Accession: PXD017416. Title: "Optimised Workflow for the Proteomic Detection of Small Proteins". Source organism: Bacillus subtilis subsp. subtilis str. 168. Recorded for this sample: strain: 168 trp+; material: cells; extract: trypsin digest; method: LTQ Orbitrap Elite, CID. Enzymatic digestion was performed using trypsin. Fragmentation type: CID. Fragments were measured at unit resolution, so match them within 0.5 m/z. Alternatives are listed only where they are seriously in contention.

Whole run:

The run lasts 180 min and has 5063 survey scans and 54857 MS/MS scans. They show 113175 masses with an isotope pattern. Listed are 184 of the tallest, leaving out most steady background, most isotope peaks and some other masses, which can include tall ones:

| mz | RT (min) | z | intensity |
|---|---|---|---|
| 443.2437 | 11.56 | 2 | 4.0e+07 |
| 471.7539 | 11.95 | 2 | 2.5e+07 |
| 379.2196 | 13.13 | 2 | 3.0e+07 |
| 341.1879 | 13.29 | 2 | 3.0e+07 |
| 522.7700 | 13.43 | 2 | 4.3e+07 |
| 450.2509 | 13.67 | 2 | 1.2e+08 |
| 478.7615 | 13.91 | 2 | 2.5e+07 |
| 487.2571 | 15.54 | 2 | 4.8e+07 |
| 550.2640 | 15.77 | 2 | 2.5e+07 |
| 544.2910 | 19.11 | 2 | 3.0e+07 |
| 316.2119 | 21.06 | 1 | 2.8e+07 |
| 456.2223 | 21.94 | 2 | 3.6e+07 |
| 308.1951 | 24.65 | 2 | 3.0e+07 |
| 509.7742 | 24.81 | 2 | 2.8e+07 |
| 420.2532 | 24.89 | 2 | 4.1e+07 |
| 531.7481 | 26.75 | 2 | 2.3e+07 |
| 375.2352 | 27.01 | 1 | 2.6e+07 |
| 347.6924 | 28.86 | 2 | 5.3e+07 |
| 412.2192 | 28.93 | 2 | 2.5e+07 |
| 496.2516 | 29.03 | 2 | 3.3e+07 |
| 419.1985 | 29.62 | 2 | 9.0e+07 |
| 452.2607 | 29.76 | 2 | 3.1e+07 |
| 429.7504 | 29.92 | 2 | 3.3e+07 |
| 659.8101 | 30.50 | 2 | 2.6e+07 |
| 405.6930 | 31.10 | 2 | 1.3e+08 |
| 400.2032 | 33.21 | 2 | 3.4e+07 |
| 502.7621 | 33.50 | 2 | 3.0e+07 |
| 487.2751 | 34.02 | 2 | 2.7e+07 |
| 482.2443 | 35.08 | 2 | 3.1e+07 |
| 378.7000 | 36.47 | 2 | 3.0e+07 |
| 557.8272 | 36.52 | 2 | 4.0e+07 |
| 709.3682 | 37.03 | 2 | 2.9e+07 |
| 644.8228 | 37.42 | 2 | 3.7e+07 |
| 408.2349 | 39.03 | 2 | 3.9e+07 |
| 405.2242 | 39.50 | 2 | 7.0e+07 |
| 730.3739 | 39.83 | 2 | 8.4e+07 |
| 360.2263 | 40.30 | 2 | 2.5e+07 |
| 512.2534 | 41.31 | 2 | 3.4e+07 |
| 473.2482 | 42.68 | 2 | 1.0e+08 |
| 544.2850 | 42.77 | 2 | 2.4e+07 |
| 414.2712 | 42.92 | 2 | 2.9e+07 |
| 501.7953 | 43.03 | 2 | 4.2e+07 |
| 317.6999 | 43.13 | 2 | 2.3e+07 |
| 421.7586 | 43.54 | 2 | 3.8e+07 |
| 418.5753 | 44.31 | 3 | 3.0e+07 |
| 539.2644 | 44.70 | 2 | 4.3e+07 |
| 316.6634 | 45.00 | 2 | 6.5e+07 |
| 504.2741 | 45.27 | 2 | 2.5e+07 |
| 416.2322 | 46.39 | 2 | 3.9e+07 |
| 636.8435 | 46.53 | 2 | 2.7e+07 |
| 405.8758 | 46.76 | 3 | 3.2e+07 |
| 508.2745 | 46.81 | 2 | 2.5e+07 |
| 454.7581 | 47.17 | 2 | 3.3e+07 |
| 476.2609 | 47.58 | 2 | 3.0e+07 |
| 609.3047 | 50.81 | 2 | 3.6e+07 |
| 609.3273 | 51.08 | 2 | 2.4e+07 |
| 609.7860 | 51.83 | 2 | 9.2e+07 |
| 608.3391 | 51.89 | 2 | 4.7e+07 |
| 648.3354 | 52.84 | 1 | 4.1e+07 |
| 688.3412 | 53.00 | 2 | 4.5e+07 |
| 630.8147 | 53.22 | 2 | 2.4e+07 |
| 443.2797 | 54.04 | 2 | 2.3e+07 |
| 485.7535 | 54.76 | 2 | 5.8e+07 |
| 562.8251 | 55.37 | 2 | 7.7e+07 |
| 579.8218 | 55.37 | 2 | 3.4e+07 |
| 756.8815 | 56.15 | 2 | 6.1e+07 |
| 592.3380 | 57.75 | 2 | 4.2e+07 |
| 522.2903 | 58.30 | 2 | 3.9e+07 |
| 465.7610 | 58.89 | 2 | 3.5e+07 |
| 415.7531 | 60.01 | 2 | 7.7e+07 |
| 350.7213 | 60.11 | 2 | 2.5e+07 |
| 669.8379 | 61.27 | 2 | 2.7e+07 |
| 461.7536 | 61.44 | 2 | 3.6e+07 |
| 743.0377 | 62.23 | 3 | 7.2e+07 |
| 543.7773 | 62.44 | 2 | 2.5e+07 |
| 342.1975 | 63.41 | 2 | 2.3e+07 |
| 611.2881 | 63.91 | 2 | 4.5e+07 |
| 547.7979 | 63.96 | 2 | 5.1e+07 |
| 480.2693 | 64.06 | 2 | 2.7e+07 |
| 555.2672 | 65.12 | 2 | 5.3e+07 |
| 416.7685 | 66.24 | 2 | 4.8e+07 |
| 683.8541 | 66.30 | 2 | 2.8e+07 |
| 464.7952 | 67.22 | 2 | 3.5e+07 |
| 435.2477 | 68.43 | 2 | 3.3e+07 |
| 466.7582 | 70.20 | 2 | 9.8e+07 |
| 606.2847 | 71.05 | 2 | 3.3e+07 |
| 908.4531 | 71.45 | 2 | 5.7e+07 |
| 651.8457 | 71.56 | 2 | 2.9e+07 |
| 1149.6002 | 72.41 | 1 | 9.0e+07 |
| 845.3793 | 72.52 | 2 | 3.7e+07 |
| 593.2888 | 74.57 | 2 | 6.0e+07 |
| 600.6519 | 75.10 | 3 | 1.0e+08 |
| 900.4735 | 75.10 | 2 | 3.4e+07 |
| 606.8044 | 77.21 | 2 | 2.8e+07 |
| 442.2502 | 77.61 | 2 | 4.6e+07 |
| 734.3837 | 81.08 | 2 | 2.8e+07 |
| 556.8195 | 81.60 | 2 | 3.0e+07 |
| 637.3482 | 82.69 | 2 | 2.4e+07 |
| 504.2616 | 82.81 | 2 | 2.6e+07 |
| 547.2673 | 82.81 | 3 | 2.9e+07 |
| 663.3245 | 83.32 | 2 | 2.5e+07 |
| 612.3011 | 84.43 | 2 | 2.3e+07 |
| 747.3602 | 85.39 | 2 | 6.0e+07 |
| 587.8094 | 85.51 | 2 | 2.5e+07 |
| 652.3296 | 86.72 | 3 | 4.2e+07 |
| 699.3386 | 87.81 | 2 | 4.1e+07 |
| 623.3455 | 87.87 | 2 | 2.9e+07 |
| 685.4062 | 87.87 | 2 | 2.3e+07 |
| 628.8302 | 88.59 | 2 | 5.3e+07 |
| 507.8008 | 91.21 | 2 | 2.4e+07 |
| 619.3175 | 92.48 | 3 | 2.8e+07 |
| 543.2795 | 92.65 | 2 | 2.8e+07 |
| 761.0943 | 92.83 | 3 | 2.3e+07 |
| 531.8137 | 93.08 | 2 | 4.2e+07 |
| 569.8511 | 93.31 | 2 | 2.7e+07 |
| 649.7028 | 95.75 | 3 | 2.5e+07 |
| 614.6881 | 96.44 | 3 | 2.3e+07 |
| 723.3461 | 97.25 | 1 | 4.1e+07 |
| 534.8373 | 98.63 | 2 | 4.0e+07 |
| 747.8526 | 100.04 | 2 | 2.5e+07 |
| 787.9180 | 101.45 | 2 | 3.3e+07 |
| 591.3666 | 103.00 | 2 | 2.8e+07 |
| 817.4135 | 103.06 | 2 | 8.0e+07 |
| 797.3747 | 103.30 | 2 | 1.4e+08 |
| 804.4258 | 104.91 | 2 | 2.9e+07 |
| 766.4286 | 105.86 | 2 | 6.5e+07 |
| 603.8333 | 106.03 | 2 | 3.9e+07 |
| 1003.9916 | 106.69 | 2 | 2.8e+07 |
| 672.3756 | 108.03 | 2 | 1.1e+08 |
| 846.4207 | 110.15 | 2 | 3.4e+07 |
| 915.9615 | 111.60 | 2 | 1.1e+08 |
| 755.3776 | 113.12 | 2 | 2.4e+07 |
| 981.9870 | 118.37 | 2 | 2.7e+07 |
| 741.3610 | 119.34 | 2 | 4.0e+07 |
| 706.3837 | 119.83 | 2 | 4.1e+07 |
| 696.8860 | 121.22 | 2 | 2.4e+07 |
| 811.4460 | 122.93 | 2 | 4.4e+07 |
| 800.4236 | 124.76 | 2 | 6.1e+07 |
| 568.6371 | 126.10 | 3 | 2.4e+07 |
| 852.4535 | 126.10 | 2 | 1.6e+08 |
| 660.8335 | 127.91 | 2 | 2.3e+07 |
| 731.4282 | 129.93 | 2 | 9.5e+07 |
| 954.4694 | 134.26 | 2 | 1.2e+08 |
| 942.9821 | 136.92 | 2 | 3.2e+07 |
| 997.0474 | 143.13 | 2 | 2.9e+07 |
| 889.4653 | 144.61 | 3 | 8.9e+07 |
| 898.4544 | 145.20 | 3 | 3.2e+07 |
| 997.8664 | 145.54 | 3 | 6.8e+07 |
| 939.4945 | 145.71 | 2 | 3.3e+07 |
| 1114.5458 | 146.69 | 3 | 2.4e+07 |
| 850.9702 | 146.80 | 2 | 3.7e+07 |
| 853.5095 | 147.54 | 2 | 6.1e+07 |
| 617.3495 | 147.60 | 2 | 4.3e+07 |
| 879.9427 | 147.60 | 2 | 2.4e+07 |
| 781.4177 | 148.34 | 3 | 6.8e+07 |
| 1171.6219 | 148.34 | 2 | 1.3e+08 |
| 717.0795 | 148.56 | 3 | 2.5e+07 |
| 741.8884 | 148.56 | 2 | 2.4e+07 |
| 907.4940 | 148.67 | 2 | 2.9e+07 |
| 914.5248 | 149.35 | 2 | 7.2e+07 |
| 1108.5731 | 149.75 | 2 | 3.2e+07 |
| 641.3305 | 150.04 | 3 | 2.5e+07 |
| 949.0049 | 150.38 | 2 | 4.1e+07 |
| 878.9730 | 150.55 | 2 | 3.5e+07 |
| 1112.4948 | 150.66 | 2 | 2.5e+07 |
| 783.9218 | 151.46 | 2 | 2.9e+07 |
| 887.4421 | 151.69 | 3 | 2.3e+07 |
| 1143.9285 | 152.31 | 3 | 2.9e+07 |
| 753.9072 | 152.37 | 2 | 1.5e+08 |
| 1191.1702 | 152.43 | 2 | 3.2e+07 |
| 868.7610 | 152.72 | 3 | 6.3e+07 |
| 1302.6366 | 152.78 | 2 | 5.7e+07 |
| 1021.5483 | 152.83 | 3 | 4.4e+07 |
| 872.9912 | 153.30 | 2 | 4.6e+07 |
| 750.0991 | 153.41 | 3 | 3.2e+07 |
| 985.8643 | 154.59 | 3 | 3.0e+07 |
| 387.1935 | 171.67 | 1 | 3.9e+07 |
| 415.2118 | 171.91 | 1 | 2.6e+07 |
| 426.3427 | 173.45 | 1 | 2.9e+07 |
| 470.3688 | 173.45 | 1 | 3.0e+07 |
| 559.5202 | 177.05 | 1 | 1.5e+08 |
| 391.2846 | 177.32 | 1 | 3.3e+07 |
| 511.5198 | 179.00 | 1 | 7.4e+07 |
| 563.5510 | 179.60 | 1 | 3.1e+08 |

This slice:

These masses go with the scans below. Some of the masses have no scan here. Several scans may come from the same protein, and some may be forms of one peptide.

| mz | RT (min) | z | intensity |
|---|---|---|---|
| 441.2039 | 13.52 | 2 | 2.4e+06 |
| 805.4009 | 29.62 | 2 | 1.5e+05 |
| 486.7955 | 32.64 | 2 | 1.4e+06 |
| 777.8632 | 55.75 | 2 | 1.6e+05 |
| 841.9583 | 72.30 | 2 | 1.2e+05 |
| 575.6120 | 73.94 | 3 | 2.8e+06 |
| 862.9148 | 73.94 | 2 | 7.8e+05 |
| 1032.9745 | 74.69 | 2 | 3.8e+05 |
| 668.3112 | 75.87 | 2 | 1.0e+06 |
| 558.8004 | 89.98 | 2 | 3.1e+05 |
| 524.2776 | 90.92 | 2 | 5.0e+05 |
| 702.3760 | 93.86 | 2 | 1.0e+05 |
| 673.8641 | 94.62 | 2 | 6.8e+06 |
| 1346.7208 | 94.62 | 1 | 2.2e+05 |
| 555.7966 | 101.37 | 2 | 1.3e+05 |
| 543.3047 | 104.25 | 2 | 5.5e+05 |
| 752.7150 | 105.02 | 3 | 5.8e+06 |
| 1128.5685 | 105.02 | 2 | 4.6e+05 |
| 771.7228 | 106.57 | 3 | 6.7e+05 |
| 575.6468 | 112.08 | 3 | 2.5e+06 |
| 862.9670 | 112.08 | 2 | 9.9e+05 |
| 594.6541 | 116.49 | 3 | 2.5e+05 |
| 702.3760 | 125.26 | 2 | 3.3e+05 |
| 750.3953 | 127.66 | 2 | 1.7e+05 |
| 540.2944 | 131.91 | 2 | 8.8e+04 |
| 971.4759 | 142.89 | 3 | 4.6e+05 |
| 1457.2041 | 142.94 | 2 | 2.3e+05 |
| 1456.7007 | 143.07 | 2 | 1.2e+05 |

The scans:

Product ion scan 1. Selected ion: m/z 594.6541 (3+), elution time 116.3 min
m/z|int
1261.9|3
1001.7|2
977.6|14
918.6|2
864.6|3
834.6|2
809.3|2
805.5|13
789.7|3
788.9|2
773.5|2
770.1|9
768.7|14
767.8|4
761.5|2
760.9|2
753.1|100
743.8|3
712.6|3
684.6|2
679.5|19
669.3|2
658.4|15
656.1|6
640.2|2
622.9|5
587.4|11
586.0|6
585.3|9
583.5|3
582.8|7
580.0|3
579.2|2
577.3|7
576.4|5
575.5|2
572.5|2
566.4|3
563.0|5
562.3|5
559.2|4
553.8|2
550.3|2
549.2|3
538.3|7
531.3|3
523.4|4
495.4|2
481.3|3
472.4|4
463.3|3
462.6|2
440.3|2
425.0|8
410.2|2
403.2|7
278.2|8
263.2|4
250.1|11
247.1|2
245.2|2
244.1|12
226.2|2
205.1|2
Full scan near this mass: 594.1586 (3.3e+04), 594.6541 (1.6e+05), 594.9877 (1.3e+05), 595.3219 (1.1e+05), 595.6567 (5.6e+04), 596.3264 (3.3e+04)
Proposed peptides: {"[Carbamidomethyl]-GYFIKPTIFADLDPK": "85%"}
Source protein: 1-pyrroline-5-carboxylate dehydrogenase 2 (putC, P94391)
Ions assigned: 226.2 (y2-H2O) | 244.1 (y2) | 250.1 (a2) | 278.2 (b2) | 403.2 (y7++) | 472.4 (y4) | 538.3 (b4) | 563.0 (b9++) | 587.4 (y5) | 622.9 (y11++) | 656.1 (b11++) | 658.4 (y6) | 679.5 (y12++) | 712.6 (b12++) | 753.1 (y13++) | 770.1 (b13++) | 805.5 (y7) | 864.6 (b7) | 918.6 (y8) | 977.6 (b8)

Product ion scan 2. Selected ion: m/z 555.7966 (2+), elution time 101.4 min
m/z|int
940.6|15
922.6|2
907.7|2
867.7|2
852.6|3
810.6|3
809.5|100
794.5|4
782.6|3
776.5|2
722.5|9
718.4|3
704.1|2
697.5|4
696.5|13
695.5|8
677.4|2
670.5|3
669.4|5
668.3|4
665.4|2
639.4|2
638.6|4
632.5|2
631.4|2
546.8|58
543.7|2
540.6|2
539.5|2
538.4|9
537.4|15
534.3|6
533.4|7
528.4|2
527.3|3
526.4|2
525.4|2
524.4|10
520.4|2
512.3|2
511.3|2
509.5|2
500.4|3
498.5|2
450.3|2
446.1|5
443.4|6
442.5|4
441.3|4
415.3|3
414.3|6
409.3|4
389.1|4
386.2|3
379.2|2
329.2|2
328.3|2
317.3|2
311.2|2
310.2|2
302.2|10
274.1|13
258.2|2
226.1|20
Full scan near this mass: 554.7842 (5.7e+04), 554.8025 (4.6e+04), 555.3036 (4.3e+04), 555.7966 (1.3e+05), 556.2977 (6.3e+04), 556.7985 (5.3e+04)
Proposed peptides: {"[Carbamidomethyl]-IMSYIEIGK": "85%"}
Source protein: 1-pyrroline-5-carboxylate dehydrogenase 2 (putC, P94391)
Ions assigned: 274.1 (a2) | 302.2 (b2) | 317.3 (y3) | 524.4 (a4) | 546.8 (parent-H2O++) | 665.4 (b5) | 722.5 (y6) | 776.5 (b6-H2O) | 794.5 (b6) | 809.5 (y7) | 810.6 (y7 M+1) | 940.6 (y8)

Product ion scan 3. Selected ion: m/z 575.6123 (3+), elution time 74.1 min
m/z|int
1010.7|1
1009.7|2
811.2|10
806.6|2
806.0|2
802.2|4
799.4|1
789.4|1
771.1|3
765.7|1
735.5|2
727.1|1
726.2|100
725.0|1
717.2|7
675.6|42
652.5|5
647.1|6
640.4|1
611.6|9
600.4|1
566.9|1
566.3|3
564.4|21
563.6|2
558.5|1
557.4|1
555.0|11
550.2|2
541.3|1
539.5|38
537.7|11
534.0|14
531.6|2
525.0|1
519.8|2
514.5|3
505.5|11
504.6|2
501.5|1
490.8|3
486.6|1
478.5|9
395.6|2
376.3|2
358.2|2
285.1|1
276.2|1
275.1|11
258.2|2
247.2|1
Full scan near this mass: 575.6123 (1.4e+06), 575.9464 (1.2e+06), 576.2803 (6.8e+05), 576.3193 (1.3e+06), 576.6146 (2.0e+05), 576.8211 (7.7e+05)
Proposed peptides: {"NC[Carbamidomethyl]TGAIVGYHPFGGFK": "99%"}
Source protein: 1-pyrroline-5-carboxylate dehydrogenase 2 (putC, P94391)
Ions assigned: 275.1 (b2) | 478.5 (y14-H2O+++) | 505.5 (y9++) | 555.0 (y10++) | 611.6 (y11++) | 647.1 (y12++) | 652.5 (y6) | 675.6 (y13++) | 726.2 (y14++) | 1009.7 (y9) | 1010.7 (y9 M+1)

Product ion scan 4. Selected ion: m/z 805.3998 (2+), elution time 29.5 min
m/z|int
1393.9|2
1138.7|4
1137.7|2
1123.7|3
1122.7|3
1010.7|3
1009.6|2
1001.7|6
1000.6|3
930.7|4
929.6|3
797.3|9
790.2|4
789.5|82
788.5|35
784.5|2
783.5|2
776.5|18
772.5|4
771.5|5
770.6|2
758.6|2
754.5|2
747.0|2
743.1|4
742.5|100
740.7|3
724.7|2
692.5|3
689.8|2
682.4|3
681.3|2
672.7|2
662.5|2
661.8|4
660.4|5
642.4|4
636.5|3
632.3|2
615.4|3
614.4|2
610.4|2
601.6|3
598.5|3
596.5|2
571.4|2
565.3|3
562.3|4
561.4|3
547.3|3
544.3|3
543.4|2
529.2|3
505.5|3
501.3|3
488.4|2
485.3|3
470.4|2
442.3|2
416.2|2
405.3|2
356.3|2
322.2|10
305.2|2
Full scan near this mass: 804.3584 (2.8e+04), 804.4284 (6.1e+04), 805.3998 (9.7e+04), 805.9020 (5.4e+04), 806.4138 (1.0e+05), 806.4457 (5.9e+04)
Proposed peptides: {"ASQEH[Carbamidomethyl]AEQAIQAAAK": "20%", "[Carbamidomethyl]-ASQEHAEQAIQAAAK": "15%", "ASQE[Carbamidomethyl]HAEQAIQAAAK": "5%"}
The site of the modification is ambiguous.
Source protein: 1-pyrroline-5-carboxylate dehydrogenase 2 (putC, P94391), if the peptide is right
Ions assigned for the first candidate: 601.6 (y6) | 681.3 (b6) | 783.5 (y8-NH3) | 797.3 (parent-NH3++) | 929.6 (y9) | 1000.6 (y10) | 1009.6 (b9) | 1122.7 (b10)

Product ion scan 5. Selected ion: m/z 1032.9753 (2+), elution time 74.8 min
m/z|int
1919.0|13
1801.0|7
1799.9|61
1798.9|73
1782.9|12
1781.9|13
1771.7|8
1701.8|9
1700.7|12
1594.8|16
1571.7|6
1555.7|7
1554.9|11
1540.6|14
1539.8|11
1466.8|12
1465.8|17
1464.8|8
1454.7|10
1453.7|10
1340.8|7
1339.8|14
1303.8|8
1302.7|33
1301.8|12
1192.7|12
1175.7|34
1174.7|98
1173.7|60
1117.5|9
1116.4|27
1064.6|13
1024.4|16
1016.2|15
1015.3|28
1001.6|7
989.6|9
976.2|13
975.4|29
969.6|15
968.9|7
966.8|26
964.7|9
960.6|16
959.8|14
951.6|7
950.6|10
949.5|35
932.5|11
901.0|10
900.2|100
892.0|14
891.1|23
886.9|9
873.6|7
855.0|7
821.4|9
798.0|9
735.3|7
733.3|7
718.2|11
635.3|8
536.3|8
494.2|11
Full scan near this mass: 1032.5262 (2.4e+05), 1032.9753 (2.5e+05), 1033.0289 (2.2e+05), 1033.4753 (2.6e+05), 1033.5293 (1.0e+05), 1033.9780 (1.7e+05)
Proposed peptides: {"HEPFTNFQDQNNVEAFK": "99%"}
Source protein: 1-pyrroline-5-carboxylate dehydrogenase 2 (putC, P94391)
Ions assigned: 494.2 (y4) | 821.4 (y7) | 873.6 (b7) | 891.1 (y15-H2O++) | 900.2 (y15++) | 932.5 (y8-NH3) | 949.5 (y8) | 950.6 (y8 M+1) | 964.7 (y16++) | 1001.6 (b8) | 1064.6 (y9) | 1174.7 (y10-H2O) | 1175.7 (y10-H2O M+1) | 1192.7 (y10) | 1339.8 (y11) | 1453.7 (y12) | 1554.9 (y13) | 1555.7 (y13 M+1) | 1571.7 (b13) | 1700.7 (b14) | 1781.9 (y15-NH3) | 1782.9 (y15-NH3 M+1) | 1798.9 (y15) | 1799.9 (y15 M+1) | 1919.0 (b16)

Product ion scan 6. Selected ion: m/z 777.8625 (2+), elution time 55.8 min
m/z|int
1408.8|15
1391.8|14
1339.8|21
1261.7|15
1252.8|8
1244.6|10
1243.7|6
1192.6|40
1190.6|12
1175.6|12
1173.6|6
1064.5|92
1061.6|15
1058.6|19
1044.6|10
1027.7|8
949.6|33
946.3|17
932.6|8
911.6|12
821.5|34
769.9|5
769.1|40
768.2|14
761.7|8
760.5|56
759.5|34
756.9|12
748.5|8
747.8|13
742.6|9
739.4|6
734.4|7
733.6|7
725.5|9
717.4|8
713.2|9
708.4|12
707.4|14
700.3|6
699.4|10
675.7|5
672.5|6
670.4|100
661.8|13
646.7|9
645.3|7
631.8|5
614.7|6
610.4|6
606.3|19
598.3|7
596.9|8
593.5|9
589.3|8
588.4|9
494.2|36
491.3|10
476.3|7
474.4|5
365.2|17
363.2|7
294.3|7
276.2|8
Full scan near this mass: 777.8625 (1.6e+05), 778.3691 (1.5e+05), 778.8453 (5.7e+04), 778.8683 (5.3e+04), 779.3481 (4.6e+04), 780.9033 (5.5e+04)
Against scan 5, the neutral mass is about 510.23 Da lighter. The peaks in common include scan 5's y4, y7, y8, y9, y10 and y11. Shifted by that mass: that scan's b7 to 363.2 (b3 here), b8 to 491.3 (b4 here), b13 to 1061.6 (b9 here), b14 to 1190.6 (b10 here), b16 to 1408.8 (b12 here).
Proposed peptides: {"TNFQDQNNVEAFK": "99%"}
Source protein: 1-pyrroline-5-carboxylate dehydrogenase 2 (putC, P94391)
Ions assigned: 276.2 (y2-H2O) | 294.3 (y2) | 363.2 (b3) | 365.2 (y3) | 474.4 (b4-NH3) | 476.3 (y4-H2O) | 491.3 (b4) | 494.2 (y4) | 588.4 (b5-H2O) | 593.5 (y5) | 596.9 (y10++) | 606.3 (b5) | 670.4 (y11++) | 707.4 (y6) | 717.4 (b6-NH3) | 769.1 (parent-H2O++) | 821.5 (y7) | 932.6 (y8-NH3) | 949.6 (y8) | 1044.6 (b9-NH3) | 1061.6 (b9) | 1064.5 (y9) | 1173.6 (b10-NH3) | 1175.6 (y10-NH3) | 1190.6 (b10) | 1192.6 (y10) | 1243.7 (b11-H2O) | 1244.6 (b11-NH3) | 1261.7 (b11) | 1339.8 (y11) | 1408.8 (b12)

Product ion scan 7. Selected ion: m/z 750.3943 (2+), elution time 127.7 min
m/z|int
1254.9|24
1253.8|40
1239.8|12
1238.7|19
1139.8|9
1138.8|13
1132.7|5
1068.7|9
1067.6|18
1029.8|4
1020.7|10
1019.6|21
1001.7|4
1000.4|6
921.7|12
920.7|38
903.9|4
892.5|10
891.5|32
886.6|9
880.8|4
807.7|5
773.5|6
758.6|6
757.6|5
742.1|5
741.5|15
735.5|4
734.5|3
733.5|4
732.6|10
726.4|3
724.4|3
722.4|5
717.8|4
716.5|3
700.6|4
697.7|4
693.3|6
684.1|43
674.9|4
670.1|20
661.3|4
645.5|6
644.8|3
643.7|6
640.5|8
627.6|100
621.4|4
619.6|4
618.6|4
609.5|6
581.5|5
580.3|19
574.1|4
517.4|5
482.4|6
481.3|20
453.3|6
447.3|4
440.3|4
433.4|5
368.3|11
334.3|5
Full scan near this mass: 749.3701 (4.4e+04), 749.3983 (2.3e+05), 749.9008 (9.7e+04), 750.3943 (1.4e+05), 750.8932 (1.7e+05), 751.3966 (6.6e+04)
Proposed peptides: {"GYFIKPTIFADLD": "99%"}
Source protein: 1-pyrroline-5-carboxylate dehydrogenase 2 (putC, P94391)
Ions assigned: 368.3 (b3) | 433.4 (y4) | 453.3 (a4) | 481.3 (b4) | 482.4 (b4 M+1) | 580.3 (y5) | 609.5 (b5) | 627.6 (b11++) | 640.5 (y11++) | 684.1 (b12++) | 693.3 (y6) | 741.5 (parent-H2O++) | 891.5 (y8) | 892.5 (y8 M+1) | 920.7 (b8) | 921.7 (b8 M+1) | 1019.6 (y9) | 1020.7 (y9 M+1) | 1067.6 (b9) | 1068.7 (b9 M+1) | 1132.7 (y10) | 1138.8 (b10) | 1139.8 (b10 M+1) | 1253.8 (b11) | 1254.9 (b11 M+1)

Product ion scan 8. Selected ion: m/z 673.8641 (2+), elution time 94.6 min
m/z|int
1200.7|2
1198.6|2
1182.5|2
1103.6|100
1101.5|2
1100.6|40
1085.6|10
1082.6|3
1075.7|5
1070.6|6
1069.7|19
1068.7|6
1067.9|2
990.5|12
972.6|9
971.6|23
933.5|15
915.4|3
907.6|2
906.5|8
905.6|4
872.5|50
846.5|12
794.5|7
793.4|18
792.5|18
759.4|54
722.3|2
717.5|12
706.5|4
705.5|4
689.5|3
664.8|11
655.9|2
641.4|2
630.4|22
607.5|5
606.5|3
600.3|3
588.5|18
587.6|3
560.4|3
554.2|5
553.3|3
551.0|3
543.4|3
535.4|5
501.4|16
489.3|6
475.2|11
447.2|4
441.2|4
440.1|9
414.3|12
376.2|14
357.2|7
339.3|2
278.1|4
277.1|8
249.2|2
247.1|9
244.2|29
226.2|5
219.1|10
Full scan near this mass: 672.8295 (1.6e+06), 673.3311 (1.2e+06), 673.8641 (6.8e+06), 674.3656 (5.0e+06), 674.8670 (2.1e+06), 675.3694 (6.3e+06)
Proposed peptides: {"FVEVLEESGLPK": "99%"}
Source protein: 1-pyrroline-5-carboxylate dehydrogenase 2 (putC, P94391)
Ions assigned: 219.1 (a2) | 226.2 (y2-H2O) | 244.2 (y2) | 247.1 (b2) | 339.3 (y3-H2O) | 357.2 (y3) | 376.2 (b3) | 414.3 (y4) | 475.2 (b4) | 501.4 (y5) | 551.0 (y10++) | 560.4 (a5) | 588.5 (b5) | 630.4 (y6) | 664.8 (parent-H2O++) | 689.5 (a6) | 717.5 (b6) | 759.4 (y7) | 846.5 (b7) | 872.5 (y8) | 915.4 (b8-H2O) | 933.5 (b8) | 971.6 (y9) | 972.6 (y9 M+1) | 990.5 (b9) | 1075.7 (a10) | 1082.6 (y10-H2O) | 1085.6 (b10-H2O) | 1100.6 (y10) | 1101.5 (y10 M+1) | 1103.6 (b10) | 1200.7 (b11)

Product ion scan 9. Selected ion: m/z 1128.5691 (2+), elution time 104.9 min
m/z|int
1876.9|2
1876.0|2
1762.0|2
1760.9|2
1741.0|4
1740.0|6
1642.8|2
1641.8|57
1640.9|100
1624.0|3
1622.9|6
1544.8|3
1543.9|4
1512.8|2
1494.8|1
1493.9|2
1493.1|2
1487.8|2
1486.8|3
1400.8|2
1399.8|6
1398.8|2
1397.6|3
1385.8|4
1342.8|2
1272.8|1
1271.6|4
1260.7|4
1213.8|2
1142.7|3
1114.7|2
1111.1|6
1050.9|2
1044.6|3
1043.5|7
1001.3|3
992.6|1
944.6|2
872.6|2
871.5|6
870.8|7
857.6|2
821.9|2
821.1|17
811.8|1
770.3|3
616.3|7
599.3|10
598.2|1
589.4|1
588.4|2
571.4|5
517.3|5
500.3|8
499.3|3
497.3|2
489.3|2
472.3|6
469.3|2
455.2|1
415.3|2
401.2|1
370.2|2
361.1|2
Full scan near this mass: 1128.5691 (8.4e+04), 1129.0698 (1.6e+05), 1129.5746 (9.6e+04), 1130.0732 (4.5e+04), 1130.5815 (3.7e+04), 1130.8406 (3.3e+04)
Proposed peptides: {"GVVNFVPGSGAEVGDYLVDHPK": "99%"}
Source protein: 1-pyrroline-5-carboxylate dehydrogenase 2 (putC, P94391)
Ions assigned: 499.3 (b5-H2O) | 500.3 (b5-NH3) | 517.3 (b5) | 588.4 (a6) | 599.3 (b6-NH3) | 616.3 (b6) | 770.3 (b8) | 821.1 (y16++) | 857.6 (b9) | 870.8 (y17++) | 871.5 (y7) | 872.6 (y7 M+1) | 1001.3 (y19++) | 1043.5 (y9) | 1044.6 (y9 M+1) | 1050.9 (y20++) | 1114.7 (b12) | 1142.7 (y10) | 1213.8 (b13) | 1271.6 (y11) | 1272.8 (y11 M+1) | 1385.8 (b15) | 1399.8 (y13) | 1400.8 (y13 M+1) | 1486.8 (y14) | 1487.8 (y14 M+1) | 1543.9 (y15) | 1544.8 (y15 M+1) | 1622.9 (y16-H2O) | 1640.9 (y16) | 1641.8 (y16 M+1) | 1740.0 (y17) | 1741.0 (y17 M+1) | 1760.9 (b18) | 1762.0 (b18 M+1) | 1876.0 (b19) | 1876.9 (b19 M+1)

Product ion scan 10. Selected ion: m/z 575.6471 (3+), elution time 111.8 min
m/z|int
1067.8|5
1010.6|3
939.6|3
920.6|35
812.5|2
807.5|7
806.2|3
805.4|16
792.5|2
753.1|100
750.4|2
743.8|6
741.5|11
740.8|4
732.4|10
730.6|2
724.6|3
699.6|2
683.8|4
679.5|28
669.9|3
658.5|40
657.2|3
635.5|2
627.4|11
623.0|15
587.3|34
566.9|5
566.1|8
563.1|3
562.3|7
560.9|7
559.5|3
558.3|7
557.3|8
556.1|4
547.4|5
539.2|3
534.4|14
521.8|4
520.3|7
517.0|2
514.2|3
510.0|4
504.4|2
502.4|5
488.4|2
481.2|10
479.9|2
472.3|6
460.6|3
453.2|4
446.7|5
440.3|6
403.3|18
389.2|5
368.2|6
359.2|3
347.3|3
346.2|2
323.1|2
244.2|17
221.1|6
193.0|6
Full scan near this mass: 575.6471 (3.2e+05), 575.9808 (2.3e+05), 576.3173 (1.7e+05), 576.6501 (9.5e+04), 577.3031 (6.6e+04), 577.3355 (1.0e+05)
Against scan 1, the neutral mass is about 57.02 Da lighter. The peaks in common include scan 1's y4, y5, y6, y7, y7++, y11++, y12++ and y13++. Shifted by that mass, divided by the ion's charge: that scan's b2 to 221.1, b4 to 481.2, b7 to 807.5, b8 to 920.6, b9++ to 534.4.
Proposed peptides: {"GYFIKPTIFADLDPK": "99%"}
Source protein: 1-pyrroline-5-carboxylate dehydrogenase 2 (putC, P94391)
Ions assigned: 221.1 (b2) | 244.2 (y2) | 359.2 (y3) | 368.2 (b3) | 403.3 (y7++) | 472.3 (y4) | 481.2 (b4) | 534.4 (b9++) | 587.3 (y5) | 623.0 (y11++) | 627.4 (b11++) | 658.5 (y6) | 679.5 (y12++) | 732.4 (b13-H2O++) | 741.5 (b13++) | 753.1 (y13++) | 805.4 (y7) | 807.5 (b7) | 920.6 (b8)

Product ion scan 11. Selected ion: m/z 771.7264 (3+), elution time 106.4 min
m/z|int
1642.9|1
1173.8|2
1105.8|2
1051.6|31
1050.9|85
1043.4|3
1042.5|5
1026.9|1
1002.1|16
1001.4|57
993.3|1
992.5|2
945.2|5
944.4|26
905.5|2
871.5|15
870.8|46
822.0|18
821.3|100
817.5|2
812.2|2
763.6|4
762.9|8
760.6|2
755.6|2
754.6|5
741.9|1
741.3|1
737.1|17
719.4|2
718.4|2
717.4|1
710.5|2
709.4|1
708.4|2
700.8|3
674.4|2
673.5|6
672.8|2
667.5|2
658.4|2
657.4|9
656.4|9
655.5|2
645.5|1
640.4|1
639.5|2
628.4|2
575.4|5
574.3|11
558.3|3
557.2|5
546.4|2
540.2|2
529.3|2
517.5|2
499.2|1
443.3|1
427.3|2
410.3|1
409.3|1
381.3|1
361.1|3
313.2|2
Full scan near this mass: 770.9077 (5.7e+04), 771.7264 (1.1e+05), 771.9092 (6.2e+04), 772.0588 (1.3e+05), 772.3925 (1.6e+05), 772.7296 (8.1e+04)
Proposed peptides: {"[Carbamidomethyl]-GVVNFVPGSGAEVGDYLVDHPK": "25%"}
Source protein: 1-pyrroline-5-carboxylate dehydrogenase 2 (putC, P94391), if the peptide is right
Ions assigned: 313.2 (b3) | 557.2 (b5-NH3) | 574.3 (b5) | 575.4 (b5 M+1) | 656.4 (b6-NH3) | 673.5 (b6) | 674.4 (b6 M+1) | 763.6 (y15-H2O++) | 821.3 (y16++) | 870.8 (y17++) | 871.5 (y7) | 944.4 (y18++) | 1001.4 (y19++) | 1042.5 (b11) | 1050.9 (y20++)

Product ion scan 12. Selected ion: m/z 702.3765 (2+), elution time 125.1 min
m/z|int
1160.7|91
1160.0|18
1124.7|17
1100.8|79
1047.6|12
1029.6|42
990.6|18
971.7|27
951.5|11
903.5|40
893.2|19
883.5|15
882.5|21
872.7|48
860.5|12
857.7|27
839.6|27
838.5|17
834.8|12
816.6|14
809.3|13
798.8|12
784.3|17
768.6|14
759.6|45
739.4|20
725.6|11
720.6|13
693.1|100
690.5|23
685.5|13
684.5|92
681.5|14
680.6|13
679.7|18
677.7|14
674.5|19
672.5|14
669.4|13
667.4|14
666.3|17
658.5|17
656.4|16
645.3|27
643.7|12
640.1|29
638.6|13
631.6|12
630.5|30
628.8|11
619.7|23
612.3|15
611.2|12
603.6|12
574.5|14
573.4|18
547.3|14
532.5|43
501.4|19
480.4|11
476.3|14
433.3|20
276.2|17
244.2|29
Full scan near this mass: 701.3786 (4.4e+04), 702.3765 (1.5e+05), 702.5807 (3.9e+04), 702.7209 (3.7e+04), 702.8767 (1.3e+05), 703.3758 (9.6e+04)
Compared with scan 8, the neutral mass is about 57.02 Da heavier. The peaks in common include that scan's y2, y5, y6, y7, y8, y9 and y10. Moved by the same mass: that scan's b3 to 433.3, b4 to 532.5, b7 to 903.5, b8 to 990.6, b9 to 1047.6.
Proposed peptides: {"[Carbamidomethyl]-FVEVLEESGLPK": "70%"}
Source protein: 1-pyrroline-5-carboxylate dehydrogenase 2 (putC, P94391), if the peptide is right
Ions assigned: 244.2 (y2) | 276.2 (a2) | 433.3 (b3) | 501.4 (y5) | 532.5 (b4) | 630.5 (y6) | 631.6 (y6 M+1) | 693.1 (parent-H2O++) | 759.6 (y7) | 872.7 (y8) | 903.5 (b7) | 971.7 (y9) | 990.6 (b8) | 1029.6 (b9-H2O) | 1047.6 (b9) | 1100.8 (y10) | 1160.7 (b10)

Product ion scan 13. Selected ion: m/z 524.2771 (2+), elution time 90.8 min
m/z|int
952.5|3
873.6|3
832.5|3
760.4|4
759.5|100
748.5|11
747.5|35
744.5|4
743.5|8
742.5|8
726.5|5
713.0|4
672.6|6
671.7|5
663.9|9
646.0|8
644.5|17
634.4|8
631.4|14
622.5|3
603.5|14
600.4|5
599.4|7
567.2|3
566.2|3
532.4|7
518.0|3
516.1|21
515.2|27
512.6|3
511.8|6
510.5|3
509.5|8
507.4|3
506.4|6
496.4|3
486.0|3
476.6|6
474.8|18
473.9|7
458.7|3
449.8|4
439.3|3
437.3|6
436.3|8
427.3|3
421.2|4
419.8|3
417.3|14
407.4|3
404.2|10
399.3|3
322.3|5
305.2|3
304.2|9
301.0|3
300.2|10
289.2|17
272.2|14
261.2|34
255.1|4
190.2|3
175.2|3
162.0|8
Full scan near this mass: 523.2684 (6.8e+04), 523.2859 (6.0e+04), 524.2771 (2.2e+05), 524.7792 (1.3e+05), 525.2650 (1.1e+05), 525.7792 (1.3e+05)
Proposed peptides: {"[Delta:H(2)C(2)]-VYDQVLER": "55%"}
Source protein: 1-pyrroline-5-carboxylate dehydrogenase 2 (putC, P94391), if the peptide is right
Ions assigned: 175.2 (y1) | 261.2 (a2) | 272.2 (b2-NH3) | 289.2 (b2) | 304.2 (y2) | 399.3 (y3-H2O) | 404.2 (b3) | 417.3 (y3) | 532.4 (b4) | 631.4 (b5) | 644.5 (y5) | 759.5 (y6) | 760.4 (y6 M+1) | 873.6 (b7)

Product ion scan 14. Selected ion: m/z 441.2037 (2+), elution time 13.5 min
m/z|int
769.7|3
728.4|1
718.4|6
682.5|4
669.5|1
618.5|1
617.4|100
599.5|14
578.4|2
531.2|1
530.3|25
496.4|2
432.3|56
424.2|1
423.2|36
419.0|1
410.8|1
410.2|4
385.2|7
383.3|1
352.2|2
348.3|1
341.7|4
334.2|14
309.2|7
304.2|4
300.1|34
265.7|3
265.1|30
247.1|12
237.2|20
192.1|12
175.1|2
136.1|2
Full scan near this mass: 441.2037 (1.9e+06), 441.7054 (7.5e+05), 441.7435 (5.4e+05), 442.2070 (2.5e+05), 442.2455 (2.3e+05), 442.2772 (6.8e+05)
Proposed peptides: {"YTSPEER": "99%"}
Source protein: 1-pyrroline-5-carboxylate dehydrogenase 2 (putC, P94391)
Ions assigned: 237.2 (a2) | 247.1 (b2-H2O) | 265.1 (b2) | 265.7 (y4++) | 304.2 (y2) | 309.2 (y5++) | 334.2 (b3-H2O) | 352.2 (b3) | 432.3 (parent-H2O++) | 530.3 (y4) | 531.2 (y4 M+1) | 599.5 (y5-H2O) | 617.4 (y5) | 618.5 (y5 M+1) | 718.4 (y6)

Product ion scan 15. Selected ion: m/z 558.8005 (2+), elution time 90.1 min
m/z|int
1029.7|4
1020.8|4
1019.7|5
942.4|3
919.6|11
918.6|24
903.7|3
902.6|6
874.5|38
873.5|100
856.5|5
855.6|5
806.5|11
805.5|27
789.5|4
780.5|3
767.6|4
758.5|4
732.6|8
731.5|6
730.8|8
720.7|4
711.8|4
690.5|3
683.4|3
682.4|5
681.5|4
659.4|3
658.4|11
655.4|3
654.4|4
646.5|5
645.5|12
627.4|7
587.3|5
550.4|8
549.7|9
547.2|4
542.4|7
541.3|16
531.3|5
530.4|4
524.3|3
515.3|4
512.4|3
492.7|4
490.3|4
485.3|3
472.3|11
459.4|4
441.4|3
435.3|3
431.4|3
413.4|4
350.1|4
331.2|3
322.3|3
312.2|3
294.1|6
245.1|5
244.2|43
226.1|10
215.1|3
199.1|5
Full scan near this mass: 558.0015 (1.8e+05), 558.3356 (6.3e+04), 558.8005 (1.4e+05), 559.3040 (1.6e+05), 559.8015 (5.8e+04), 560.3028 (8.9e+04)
Against scan 10, the neutral mass is about 608.33 Da lighter. The peaks in common include that scan's y2, y4, y5, y6 and y7. Shifted by that mass: scan 10's b7 to 199.1 (b2 here), b8 to 312.2 (b3 here).
Proposed peptides: {"PTIFADLDPK": "99%"}
Source protein: 1-pyrroline-5-carboxylate dehydrogenase 2 (putC, P94391)
Ions assigned: 199.1 (b2) | 226.1 (y2-H2O) | 244.2 (y2) | 312.2 (b3) | 431.4 (a4) | 459.4 (b4) | 472.3 (y4) | 512.4 (b5-H2O) | 530.4 (b5) | 549.7 (parent-H2O++) | 587.3 (y5) | 627.4 (b6-H2O) | 645.5 (b6) | 646.5 (b6 M+1) | 658.4 (y6) | 659.4 (y6 M+1) | 758.5 (b7) | 805.5 (y7) | 806.5 (y7 M+1) | 873.5 (b8) | 874.5 (b8 M+1) | 918.6 (y8) | 919.6 (y8 M+1) | 1019.7 (y9) | 1020.8 (y9 M+1)

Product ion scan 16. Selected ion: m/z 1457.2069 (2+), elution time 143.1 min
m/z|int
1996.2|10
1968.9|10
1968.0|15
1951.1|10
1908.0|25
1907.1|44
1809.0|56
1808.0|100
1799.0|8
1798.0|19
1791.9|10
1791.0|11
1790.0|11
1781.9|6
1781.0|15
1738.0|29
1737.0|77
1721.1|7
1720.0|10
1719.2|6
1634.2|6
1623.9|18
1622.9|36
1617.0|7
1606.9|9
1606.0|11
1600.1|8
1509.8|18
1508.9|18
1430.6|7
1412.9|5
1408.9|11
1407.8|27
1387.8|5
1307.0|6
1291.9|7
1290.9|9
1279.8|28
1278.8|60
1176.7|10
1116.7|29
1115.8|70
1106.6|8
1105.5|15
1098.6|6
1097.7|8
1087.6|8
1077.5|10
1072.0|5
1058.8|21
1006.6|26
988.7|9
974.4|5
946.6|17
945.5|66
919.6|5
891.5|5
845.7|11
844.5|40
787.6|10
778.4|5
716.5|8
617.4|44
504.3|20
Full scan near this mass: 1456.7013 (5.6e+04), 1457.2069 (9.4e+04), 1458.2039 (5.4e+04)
Proposed peptides: {"VSDFDEALEVANNTEYGLTGAVITNNR isolated at M+1": "95%"}
Source protein: 1-pyrroline-5-carboxylate dehydrogenase 2 (putC, P94391)
Ions assigned: 504.3 (y4) | 617.4 (y5) | 716.5 (y6) | 787.6 (y7) | 844.5 (y8) | 945.5 (y9) | 946.6 (y9 M+1) | 988.7 (b9-H2O) | 1006.6 (b9) | 1058.8 (y10) | 1077.5 (a10) | 1087.6 (b10-H2O) | 1097.7 (y11-H2O) | 1105.5 (b10) | 1106.6 (b10 M+1) | 1115.8 (y11) | 1116.7 (y11 M+1) | 1176.7 (b11) | 1278.8 (y12) | 1279.8 (y12 M+1) | 1290.9 (b12) | 1291.9 (b12 M+1) | 1387.8 (b13-NH3) | 1407.8 (y13) | 1408.9 (y13 M+1) | 1508.9 (y14) | 1509.8 (y14 M+1) | 1606.0 (y15-NH3) | 1606.9 (y15-NH3 M+1) | 1622.9 (y15) | 1623.9 (y15 M+1) | 1720.0 (y16-NH3) | 1721.1 (y16-NH3 M+1) | 1737.0 (y16) | 1738.0 (y16 M+1) | 1790.0 (y17-H2O) | 1798.0 (b16) | 1799.0 (b16 M+1) | 1808.0 (y17) | 1809.0 (y17 M+1) | 1907.1 (y18) | 1908.0 (y18 M+1) | 1968.0 (b18) | 1968.9 (b18 M+1)

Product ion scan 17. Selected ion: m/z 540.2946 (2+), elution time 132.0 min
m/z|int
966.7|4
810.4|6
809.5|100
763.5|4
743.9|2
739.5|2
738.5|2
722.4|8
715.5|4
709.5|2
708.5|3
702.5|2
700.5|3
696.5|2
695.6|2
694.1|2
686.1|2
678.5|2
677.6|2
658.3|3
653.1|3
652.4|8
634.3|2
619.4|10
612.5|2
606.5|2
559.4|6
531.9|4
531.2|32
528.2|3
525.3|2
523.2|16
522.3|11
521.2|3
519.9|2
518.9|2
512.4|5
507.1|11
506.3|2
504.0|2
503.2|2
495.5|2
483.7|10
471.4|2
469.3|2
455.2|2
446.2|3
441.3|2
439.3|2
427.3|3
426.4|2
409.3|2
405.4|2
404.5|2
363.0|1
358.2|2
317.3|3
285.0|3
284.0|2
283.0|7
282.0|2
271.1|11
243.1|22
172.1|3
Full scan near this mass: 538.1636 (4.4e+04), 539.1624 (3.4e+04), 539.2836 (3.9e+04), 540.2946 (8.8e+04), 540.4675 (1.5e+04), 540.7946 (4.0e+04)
Proposed peptides: not identified

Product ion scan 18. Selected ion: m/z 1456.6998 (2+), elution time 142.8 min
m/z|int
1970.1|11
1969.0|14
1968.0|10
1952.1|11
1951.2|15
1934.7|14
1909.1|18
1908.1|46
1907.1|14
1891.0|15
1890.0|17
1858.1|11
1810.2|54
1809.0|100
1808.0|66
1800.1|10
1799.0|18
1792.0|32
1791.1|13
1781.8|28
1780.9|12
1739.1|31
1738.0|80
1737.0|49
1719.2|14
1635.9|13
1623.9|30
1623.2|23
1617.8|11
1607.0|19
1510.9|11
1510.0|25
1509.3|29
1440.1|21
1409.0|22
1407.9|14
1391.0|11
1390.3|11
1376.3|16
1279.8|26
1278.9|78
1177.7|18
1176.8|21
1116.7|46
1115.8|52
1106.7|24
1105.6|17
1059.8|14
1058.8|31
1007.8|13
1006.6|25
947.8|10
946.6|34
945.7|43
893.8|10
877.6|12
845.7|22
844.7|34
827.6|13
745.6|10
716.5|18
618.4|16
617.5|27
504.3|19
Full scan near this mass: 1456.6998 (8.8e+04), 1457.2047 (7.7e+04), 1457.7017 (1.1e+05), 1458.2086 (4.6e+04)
Proposed peptides: {"VSDFDEALEVANNTEYGLTGAVITNNR": "99%"}
Source protein: 1-pyrroline-5-carboxylate dehydrogenase 2 (putC, P94391)
Ions assigned: 504.3 (y4) | 617.5 (y5) | 716.5 (y6) | 827.6 (y8-NH3) | 844.7 (y8) | 845.7 (y8 M+1) | 877.6 (b8) | 945.7 (y9) | 1006.6 (b9) | 1058.8 (y10) | 1059.8 (y10 M+1) | 1105.6 (b10) | 1115.8 (y11) | 1116.7 (y11 M+1) | 1176.8 (b11) | 1177.7 (b11 M+1) | 1278.9 (y12) | 1279.8 (y12 M+1) | 1407.9 (y13) | 1617.8 (b15-NH3) | 1737.0 (y16) | 1780.9 (b16-NH3) | 1791.1 (y17-NH3) | 1808.0 (y17) | 1907.1 (y18) | 1968.0 (b18) | 1969.0 (b18 M+1)

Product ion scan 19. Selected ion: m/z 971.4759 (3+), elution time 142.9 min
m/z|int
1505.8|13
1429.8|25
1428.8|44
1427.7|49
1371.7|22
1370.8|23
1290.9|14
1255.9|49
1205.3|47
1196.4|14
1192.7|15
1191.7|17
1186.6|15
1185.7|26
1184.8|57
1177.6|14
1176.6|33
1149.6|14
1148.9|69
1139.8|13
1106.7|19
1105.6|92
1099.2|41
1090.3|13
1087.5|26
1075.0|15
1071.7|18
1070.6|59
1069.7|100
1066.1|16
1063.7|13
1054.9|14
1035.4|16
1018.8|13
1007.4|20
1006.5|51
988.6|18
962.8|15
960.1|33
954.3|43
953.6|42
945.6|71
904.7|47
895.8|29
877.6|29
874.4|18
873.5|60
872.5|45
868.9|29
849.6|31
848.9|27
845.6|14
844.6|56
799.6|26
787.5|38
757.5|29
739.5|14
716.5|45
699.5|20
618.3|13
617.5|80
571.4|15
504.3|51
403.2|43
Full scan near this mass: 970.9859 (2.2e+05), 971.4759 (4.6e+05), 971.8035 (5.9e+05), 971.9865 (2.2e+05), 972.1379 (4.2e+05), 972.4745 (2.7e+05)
Same neutral mass as scan 18, in a different charge state and at about the same time. Shared peaks include that scan's b9, b10, b11, y4, y5, y6, y8 and y9.
Proposed peptides: {"VSDFDEALEVANNTEYGLTGAVITNNR": "90%"}
Source protein: 1-pyrroline-5-carboxylate dehydrogenase 2 (putC, P94391)
Ions assigned: 403.2 (y3) | 504.3 (y4) | 617.5 (y5) | 618.3 (y5 M+1) | 699.5 (y6-NH3) | 716.5 (y6) | 787.5 (y7) | 844.6 (y8) | 845.6 (y8 M+1) | 868.9 (y16++) | 904.7 (y17++) | 945.6 (y9) | 954.3 (y18++) | 988.6 (b9-H2O) | 1006.5 (b9) | 1007.4 (b9 M+1) | 1018.8 (y19++) | 1035.4 (b19++) | 1063.7 (b20++) | 1066.1 (y20-H2O++) | 1075.0 (y20++) | 1087.5 (b10-H2O) | 1090.3 (b21-H2O++) | 1099.2 (b21++) | 1105.6 (b10) | 1106.7 (b10 M+1) | 1139.8 (b22-H2O++) | 1148.9 (b22++) | 1176.6 (b11) | 1177.6 (b11 M+1) | 1196.4 (b23-H2O++) | 1205.3 (b23++) | 1255.9 (b24++) | 1505.8 (b14)

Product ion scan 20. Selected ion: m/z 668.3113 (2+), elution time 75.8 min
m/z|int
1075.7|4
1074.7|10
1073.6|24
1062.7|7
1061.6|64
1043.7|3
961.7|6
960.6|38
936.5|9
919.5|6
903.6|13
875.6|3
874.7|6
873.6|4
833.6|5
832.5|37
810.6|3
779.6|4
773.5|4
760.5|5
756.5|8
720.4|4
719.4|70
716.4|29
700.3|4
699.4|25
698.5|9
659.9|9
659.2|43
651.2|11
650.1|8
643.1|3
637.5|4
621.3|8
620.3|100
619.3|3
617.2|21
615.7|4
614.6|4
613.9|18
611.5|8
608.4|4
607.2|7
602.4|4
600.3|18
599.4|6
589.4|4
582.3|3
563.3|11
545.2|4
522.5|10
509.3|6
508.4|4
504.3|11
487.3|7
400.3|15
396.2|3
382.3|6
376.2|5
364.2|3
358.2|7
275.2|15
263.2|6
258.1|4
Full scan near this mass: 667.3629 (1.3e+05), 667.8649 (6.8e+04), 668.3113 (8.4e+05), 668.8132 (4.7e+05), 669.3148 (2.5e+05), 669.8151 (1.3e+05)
Against scan 3, the neutral mass is about 389.21 Da lighter. The peaks in common include that scan's b2. Shifted by that mass: that scan's y6 to 263.2 (y2 here), y9 to 620.3 (y5 here).
Proposed peptides: {"NC[Carbamidomethyl]TGAIVGYHPF": "99%"}
Source protein: 1-pyrroline-5-carboxylate dehydrogenase 2 (putC, P94391)
Ions assigned: 258.1 (b2-NH3) | 263.2 (y2) | 275.2 (b2) | 358.2 (b3-H2O) | 376.2 (b3) | 382.3 (y3-H2O) | 400.3 (y3) | 487.3 (b5-NH3) | 504.3 (b5) | 522.5 (y10-H2O++) | 563.3 (y4) | 589.4 (a6) | 599.4 (b6-H2O) | 600.3 (b6-NH3) | 611.5 (y11++) | 620.3 (y5) | 621.3 (y5 M+1) | 659.2 (parent-H2O++) | 698.5 (b7-H2O) | 699.4 (b7-NH3) | 700.3 (b7-NH3 M+1) | 716.4 (b7) | 719.4 (y6) | 720.4 (y6 M+1) | 773.5 (b8) | 832.5 (y7) | 833.6 (y7 M+1) | 903.6 (y8) | 919.5 (b9-NH3) | 936.5 (b9) | 960.6 (y9) | 961.7 (y9 M+1) | 1043.7 (y10-H2O) | 1061.6 (y10) | 1062.7 (y10 M+1) | 1073.6 (b10) | 1074.7 (b10 M+1)

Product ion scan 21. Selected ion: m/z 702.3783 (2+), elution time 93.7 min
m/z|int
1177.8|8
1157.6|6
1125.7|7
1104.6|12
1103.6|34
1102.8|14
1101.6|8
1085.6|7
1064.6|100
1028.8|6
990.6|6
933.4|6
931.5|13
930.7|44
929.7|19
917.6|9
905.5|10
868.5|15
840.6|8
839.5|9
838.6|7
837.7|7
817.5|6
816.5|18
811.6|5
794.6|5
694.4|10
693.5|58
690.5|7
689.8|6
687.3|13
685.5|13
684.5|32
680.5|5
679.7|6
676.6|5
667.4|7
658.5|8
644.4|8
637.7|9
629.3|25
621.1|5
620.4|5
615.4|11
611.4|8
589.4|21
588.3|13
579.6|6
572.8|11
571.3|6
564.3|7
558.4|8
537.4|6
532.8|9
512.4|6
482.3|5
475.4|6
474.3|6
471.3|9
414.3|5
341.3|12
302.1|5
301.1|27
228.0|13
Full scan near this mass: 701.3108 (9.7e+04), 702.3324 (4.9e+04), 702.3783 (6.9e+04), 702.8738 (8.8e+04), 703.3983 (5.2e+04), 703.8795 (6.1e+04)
Proposed peptides: not identified

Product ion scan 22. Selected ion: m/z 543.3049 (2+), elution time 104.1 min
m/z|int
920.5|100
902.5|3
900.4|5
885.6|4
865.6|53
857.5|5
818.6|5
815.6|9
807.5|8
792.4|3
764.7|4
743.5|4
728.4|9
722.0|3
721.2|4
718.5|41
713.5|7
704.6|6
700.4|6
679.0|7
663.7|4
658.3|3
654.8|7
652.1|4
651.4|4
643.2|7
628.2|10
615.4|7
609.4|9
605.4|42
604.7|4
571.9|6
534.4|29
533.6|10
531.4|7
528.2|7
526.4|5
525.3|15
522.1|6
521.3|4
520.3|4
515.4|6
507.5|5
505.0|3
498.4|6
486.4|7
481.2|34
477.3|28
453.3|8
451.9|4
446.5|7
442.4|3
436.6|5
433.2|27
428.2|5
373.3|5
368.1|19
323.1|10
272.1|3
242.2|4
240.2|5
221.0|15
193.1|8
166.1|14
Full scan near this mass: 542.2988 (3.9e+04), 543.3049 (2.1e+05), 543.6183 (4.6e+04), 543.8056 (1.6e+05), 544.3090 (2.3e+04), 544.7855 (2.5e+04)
Against scan 7, the neutral mass is about 414.18 Da lighter. Shared peaks include that scan's b3, b4, b5 and b8. Moved by the same mass, divided by the ion's charge: that scan's y5 to 166.1 (y1 here), y8 to 477.3 (y4 here), y9 to 605.4 (y5 here), y10 to 718.5 (y6 here), y11++ to 433.2 (y7++ here).
Proposed peptides: {"GYFIKPTIF": "99%"}
Source protein: 1-pyrroline-5-carboxylate dehydrogenase 2 (putC, P94391)
Ions assigned: 166.1 (y1) | 193.1 (a2) | 221.0 (b2) | 368.1 (b3) | 433.2 (y7++) | 453.3 (a4) | 477.3 (y4) | 481.2 (b4) | 534.4 (parent-H2O++) | 605.4 (y5) | 609.4 (b5) | 700.4 (y6-H2O) | 718.5 (y6) | 807.5 (b7) | 865.6 (y7) | 902.5 (b8-H2O) | 920.5 (b8)

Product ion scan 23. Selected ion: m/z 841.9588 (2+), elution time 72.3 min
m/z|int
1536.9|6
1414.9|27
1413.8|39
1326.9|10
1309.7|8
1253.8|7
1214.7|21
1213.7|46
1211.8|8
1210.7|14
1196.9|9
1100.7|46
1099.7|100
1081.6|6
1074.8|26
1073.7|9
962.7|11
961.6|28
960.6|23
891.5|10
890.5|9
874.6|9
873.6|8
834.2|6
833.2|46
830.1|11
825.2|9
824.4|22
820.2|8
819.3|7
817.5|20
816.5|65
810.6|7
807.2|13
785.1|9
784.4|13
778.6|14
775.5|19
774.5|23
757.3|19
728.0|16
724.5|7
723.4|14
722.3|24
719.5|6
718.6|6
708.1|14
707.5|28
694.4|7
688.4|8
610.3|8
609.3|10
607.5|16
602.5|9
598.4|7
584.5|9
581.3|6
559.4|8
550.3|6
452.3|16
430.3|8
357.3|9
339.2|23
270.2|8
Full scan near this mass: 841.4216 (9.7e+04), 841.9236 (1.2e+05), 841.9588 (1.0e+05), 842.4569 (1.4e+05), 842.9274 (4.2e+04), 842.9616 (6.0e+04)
Proposed peptides: {"[Carbamidomethyl]-IVSINPADKEEVVGR": "70%"}
Source protein: 1-pyrroline-5-carboxylate dehydrogenase 2 (putC, P94391), if the peptide is right
Ions assigned: 270.2 (b2) | 339.2 (b3-H2O) | 357.3 (b3) | 430.3 (y4) | 452.3 (b4-H2O) | 550.3 (y10++) | 559.4 (y5) | 584.5 (b5) | 598.4 (y11-H2O++) | 607.5 (y11++) | 688.4 (y6) | 707.5 (y13++) | 757.3 (y14++) | 816.5 (y7) | 817.5 (y7 M+1) | 833.2 (parent-H2O++) | 1081.6 (y10-H2O) | 1099.7 (y10) | 1100.7 (y10 M+1) | 1213.7 (y11) | 1214.7 (y11 M+1) | 1253.8 (b11) | 1309.7 (y12-NH3) | 1326.9 (y12) | 1413.8 (y13) | 1414.9 (y13 M+1)

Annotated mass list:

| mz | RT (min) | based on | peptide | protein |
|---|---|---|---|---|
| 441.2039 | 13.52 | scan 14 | YTSPEER | putC |
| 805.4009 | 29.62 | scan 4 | ASQEH[Carbamidomethyl]AEQAIQAAAK (only a guess) | putC, if the peptide is right |
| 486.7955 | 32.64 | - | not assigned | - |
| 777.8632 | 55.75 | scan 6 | TNFQDQNNVEAFK | putC |
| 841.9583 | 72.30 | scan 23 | [Carbamidomethyl]-IVSINPADKEEVVGR (uncertain) | putC, if the peptide is right |
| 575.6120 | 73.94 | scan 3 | NC[Carbamidomethyl]TGAIVGYHPFGGFK | putC |
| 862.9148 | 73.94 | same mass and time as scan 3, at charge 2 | NC[Carbamidomethyl]TGAIVGYHPFGGFK | putC |
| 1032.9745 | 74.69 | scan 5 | HEPFTNFQDQNNVEAFK | putC |
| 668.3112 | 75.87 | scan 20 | NC[Carbamidomethyl]TGAIVGYHPF | putC |
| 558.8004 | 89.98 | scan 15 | PTIFADLDPK | putC |
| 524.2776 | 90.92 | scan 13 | [Delta:H(2)C(2)]-VYDQVLER (uncertain) | putC, if the peptide is right |
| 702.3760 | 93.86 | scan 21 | not assigned | - |
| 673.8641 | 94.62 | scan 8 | FVEVLEESGLPK | putC |
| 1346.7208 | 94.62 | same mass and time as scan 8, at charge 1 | FVEVLEESGLPK | putC |
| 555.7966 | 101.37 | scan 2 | [Carbamidomethyl]-IMSYIEIGK | putC |
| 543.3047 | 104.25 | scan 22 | GYFIKPTIF | putC |
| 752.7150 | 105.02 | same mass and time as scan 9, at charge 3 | GVVNFVPGSGAEVGDYLVDHPK | putC |
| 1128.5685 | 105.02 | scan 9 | GVVNFVPGSGAEVGDYLVDHPK | putC |
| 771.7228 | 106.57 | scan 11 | [Carbamidomethyl]-GVVNFVPGSGAEVGDYLVDHPK (only a guess) | putC, if the peptide is right |
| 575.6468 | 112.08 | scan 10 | GYFIKPTIFADLDPK | putC |
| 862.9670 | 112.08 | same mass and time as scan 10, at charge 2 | GYFIKPTIFADLDPK | putC |
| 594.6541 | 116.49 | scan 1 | [Carbamidomethyl]-GYFIKPTIFADLDPK | putC |
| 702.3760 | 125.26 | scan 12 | [Carbamidomethyl]-FVEVLEESGLPK (uncertain) | putC, if the peptide is right |
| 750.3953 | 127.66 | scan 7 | GYFIKPTIFADLD | putC |
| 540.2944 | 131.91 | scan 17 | not assigned | - |
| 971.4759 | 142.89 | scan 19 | VSDFDEALEVANNTEYGLTGAVITNNR | putC |
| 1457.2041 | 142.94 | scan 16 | VSDFDEALEVANNTEYGLTGAVITNNR isolated at M+1 | putC |
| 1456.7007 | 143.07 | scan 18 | VSDFDEALEVANNTEYGLTGAVITNNR | putC |

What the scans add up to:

- Scans 1, 2, 3, 5, 6, 7, 8, 9, 10, 14, 15, 16, 18, 19, 20 and 22: 13 peptides of 1-pyrroline-5-carboxylate dehydrogenase 2 (putC, P94391). These scans cover residues 7-23, 91-97, 217-250, 371-379, 395-409, 427-453 and 473-488 of its 515 residues. Scans 4, 11, 12, 13 and 23 may belong here too.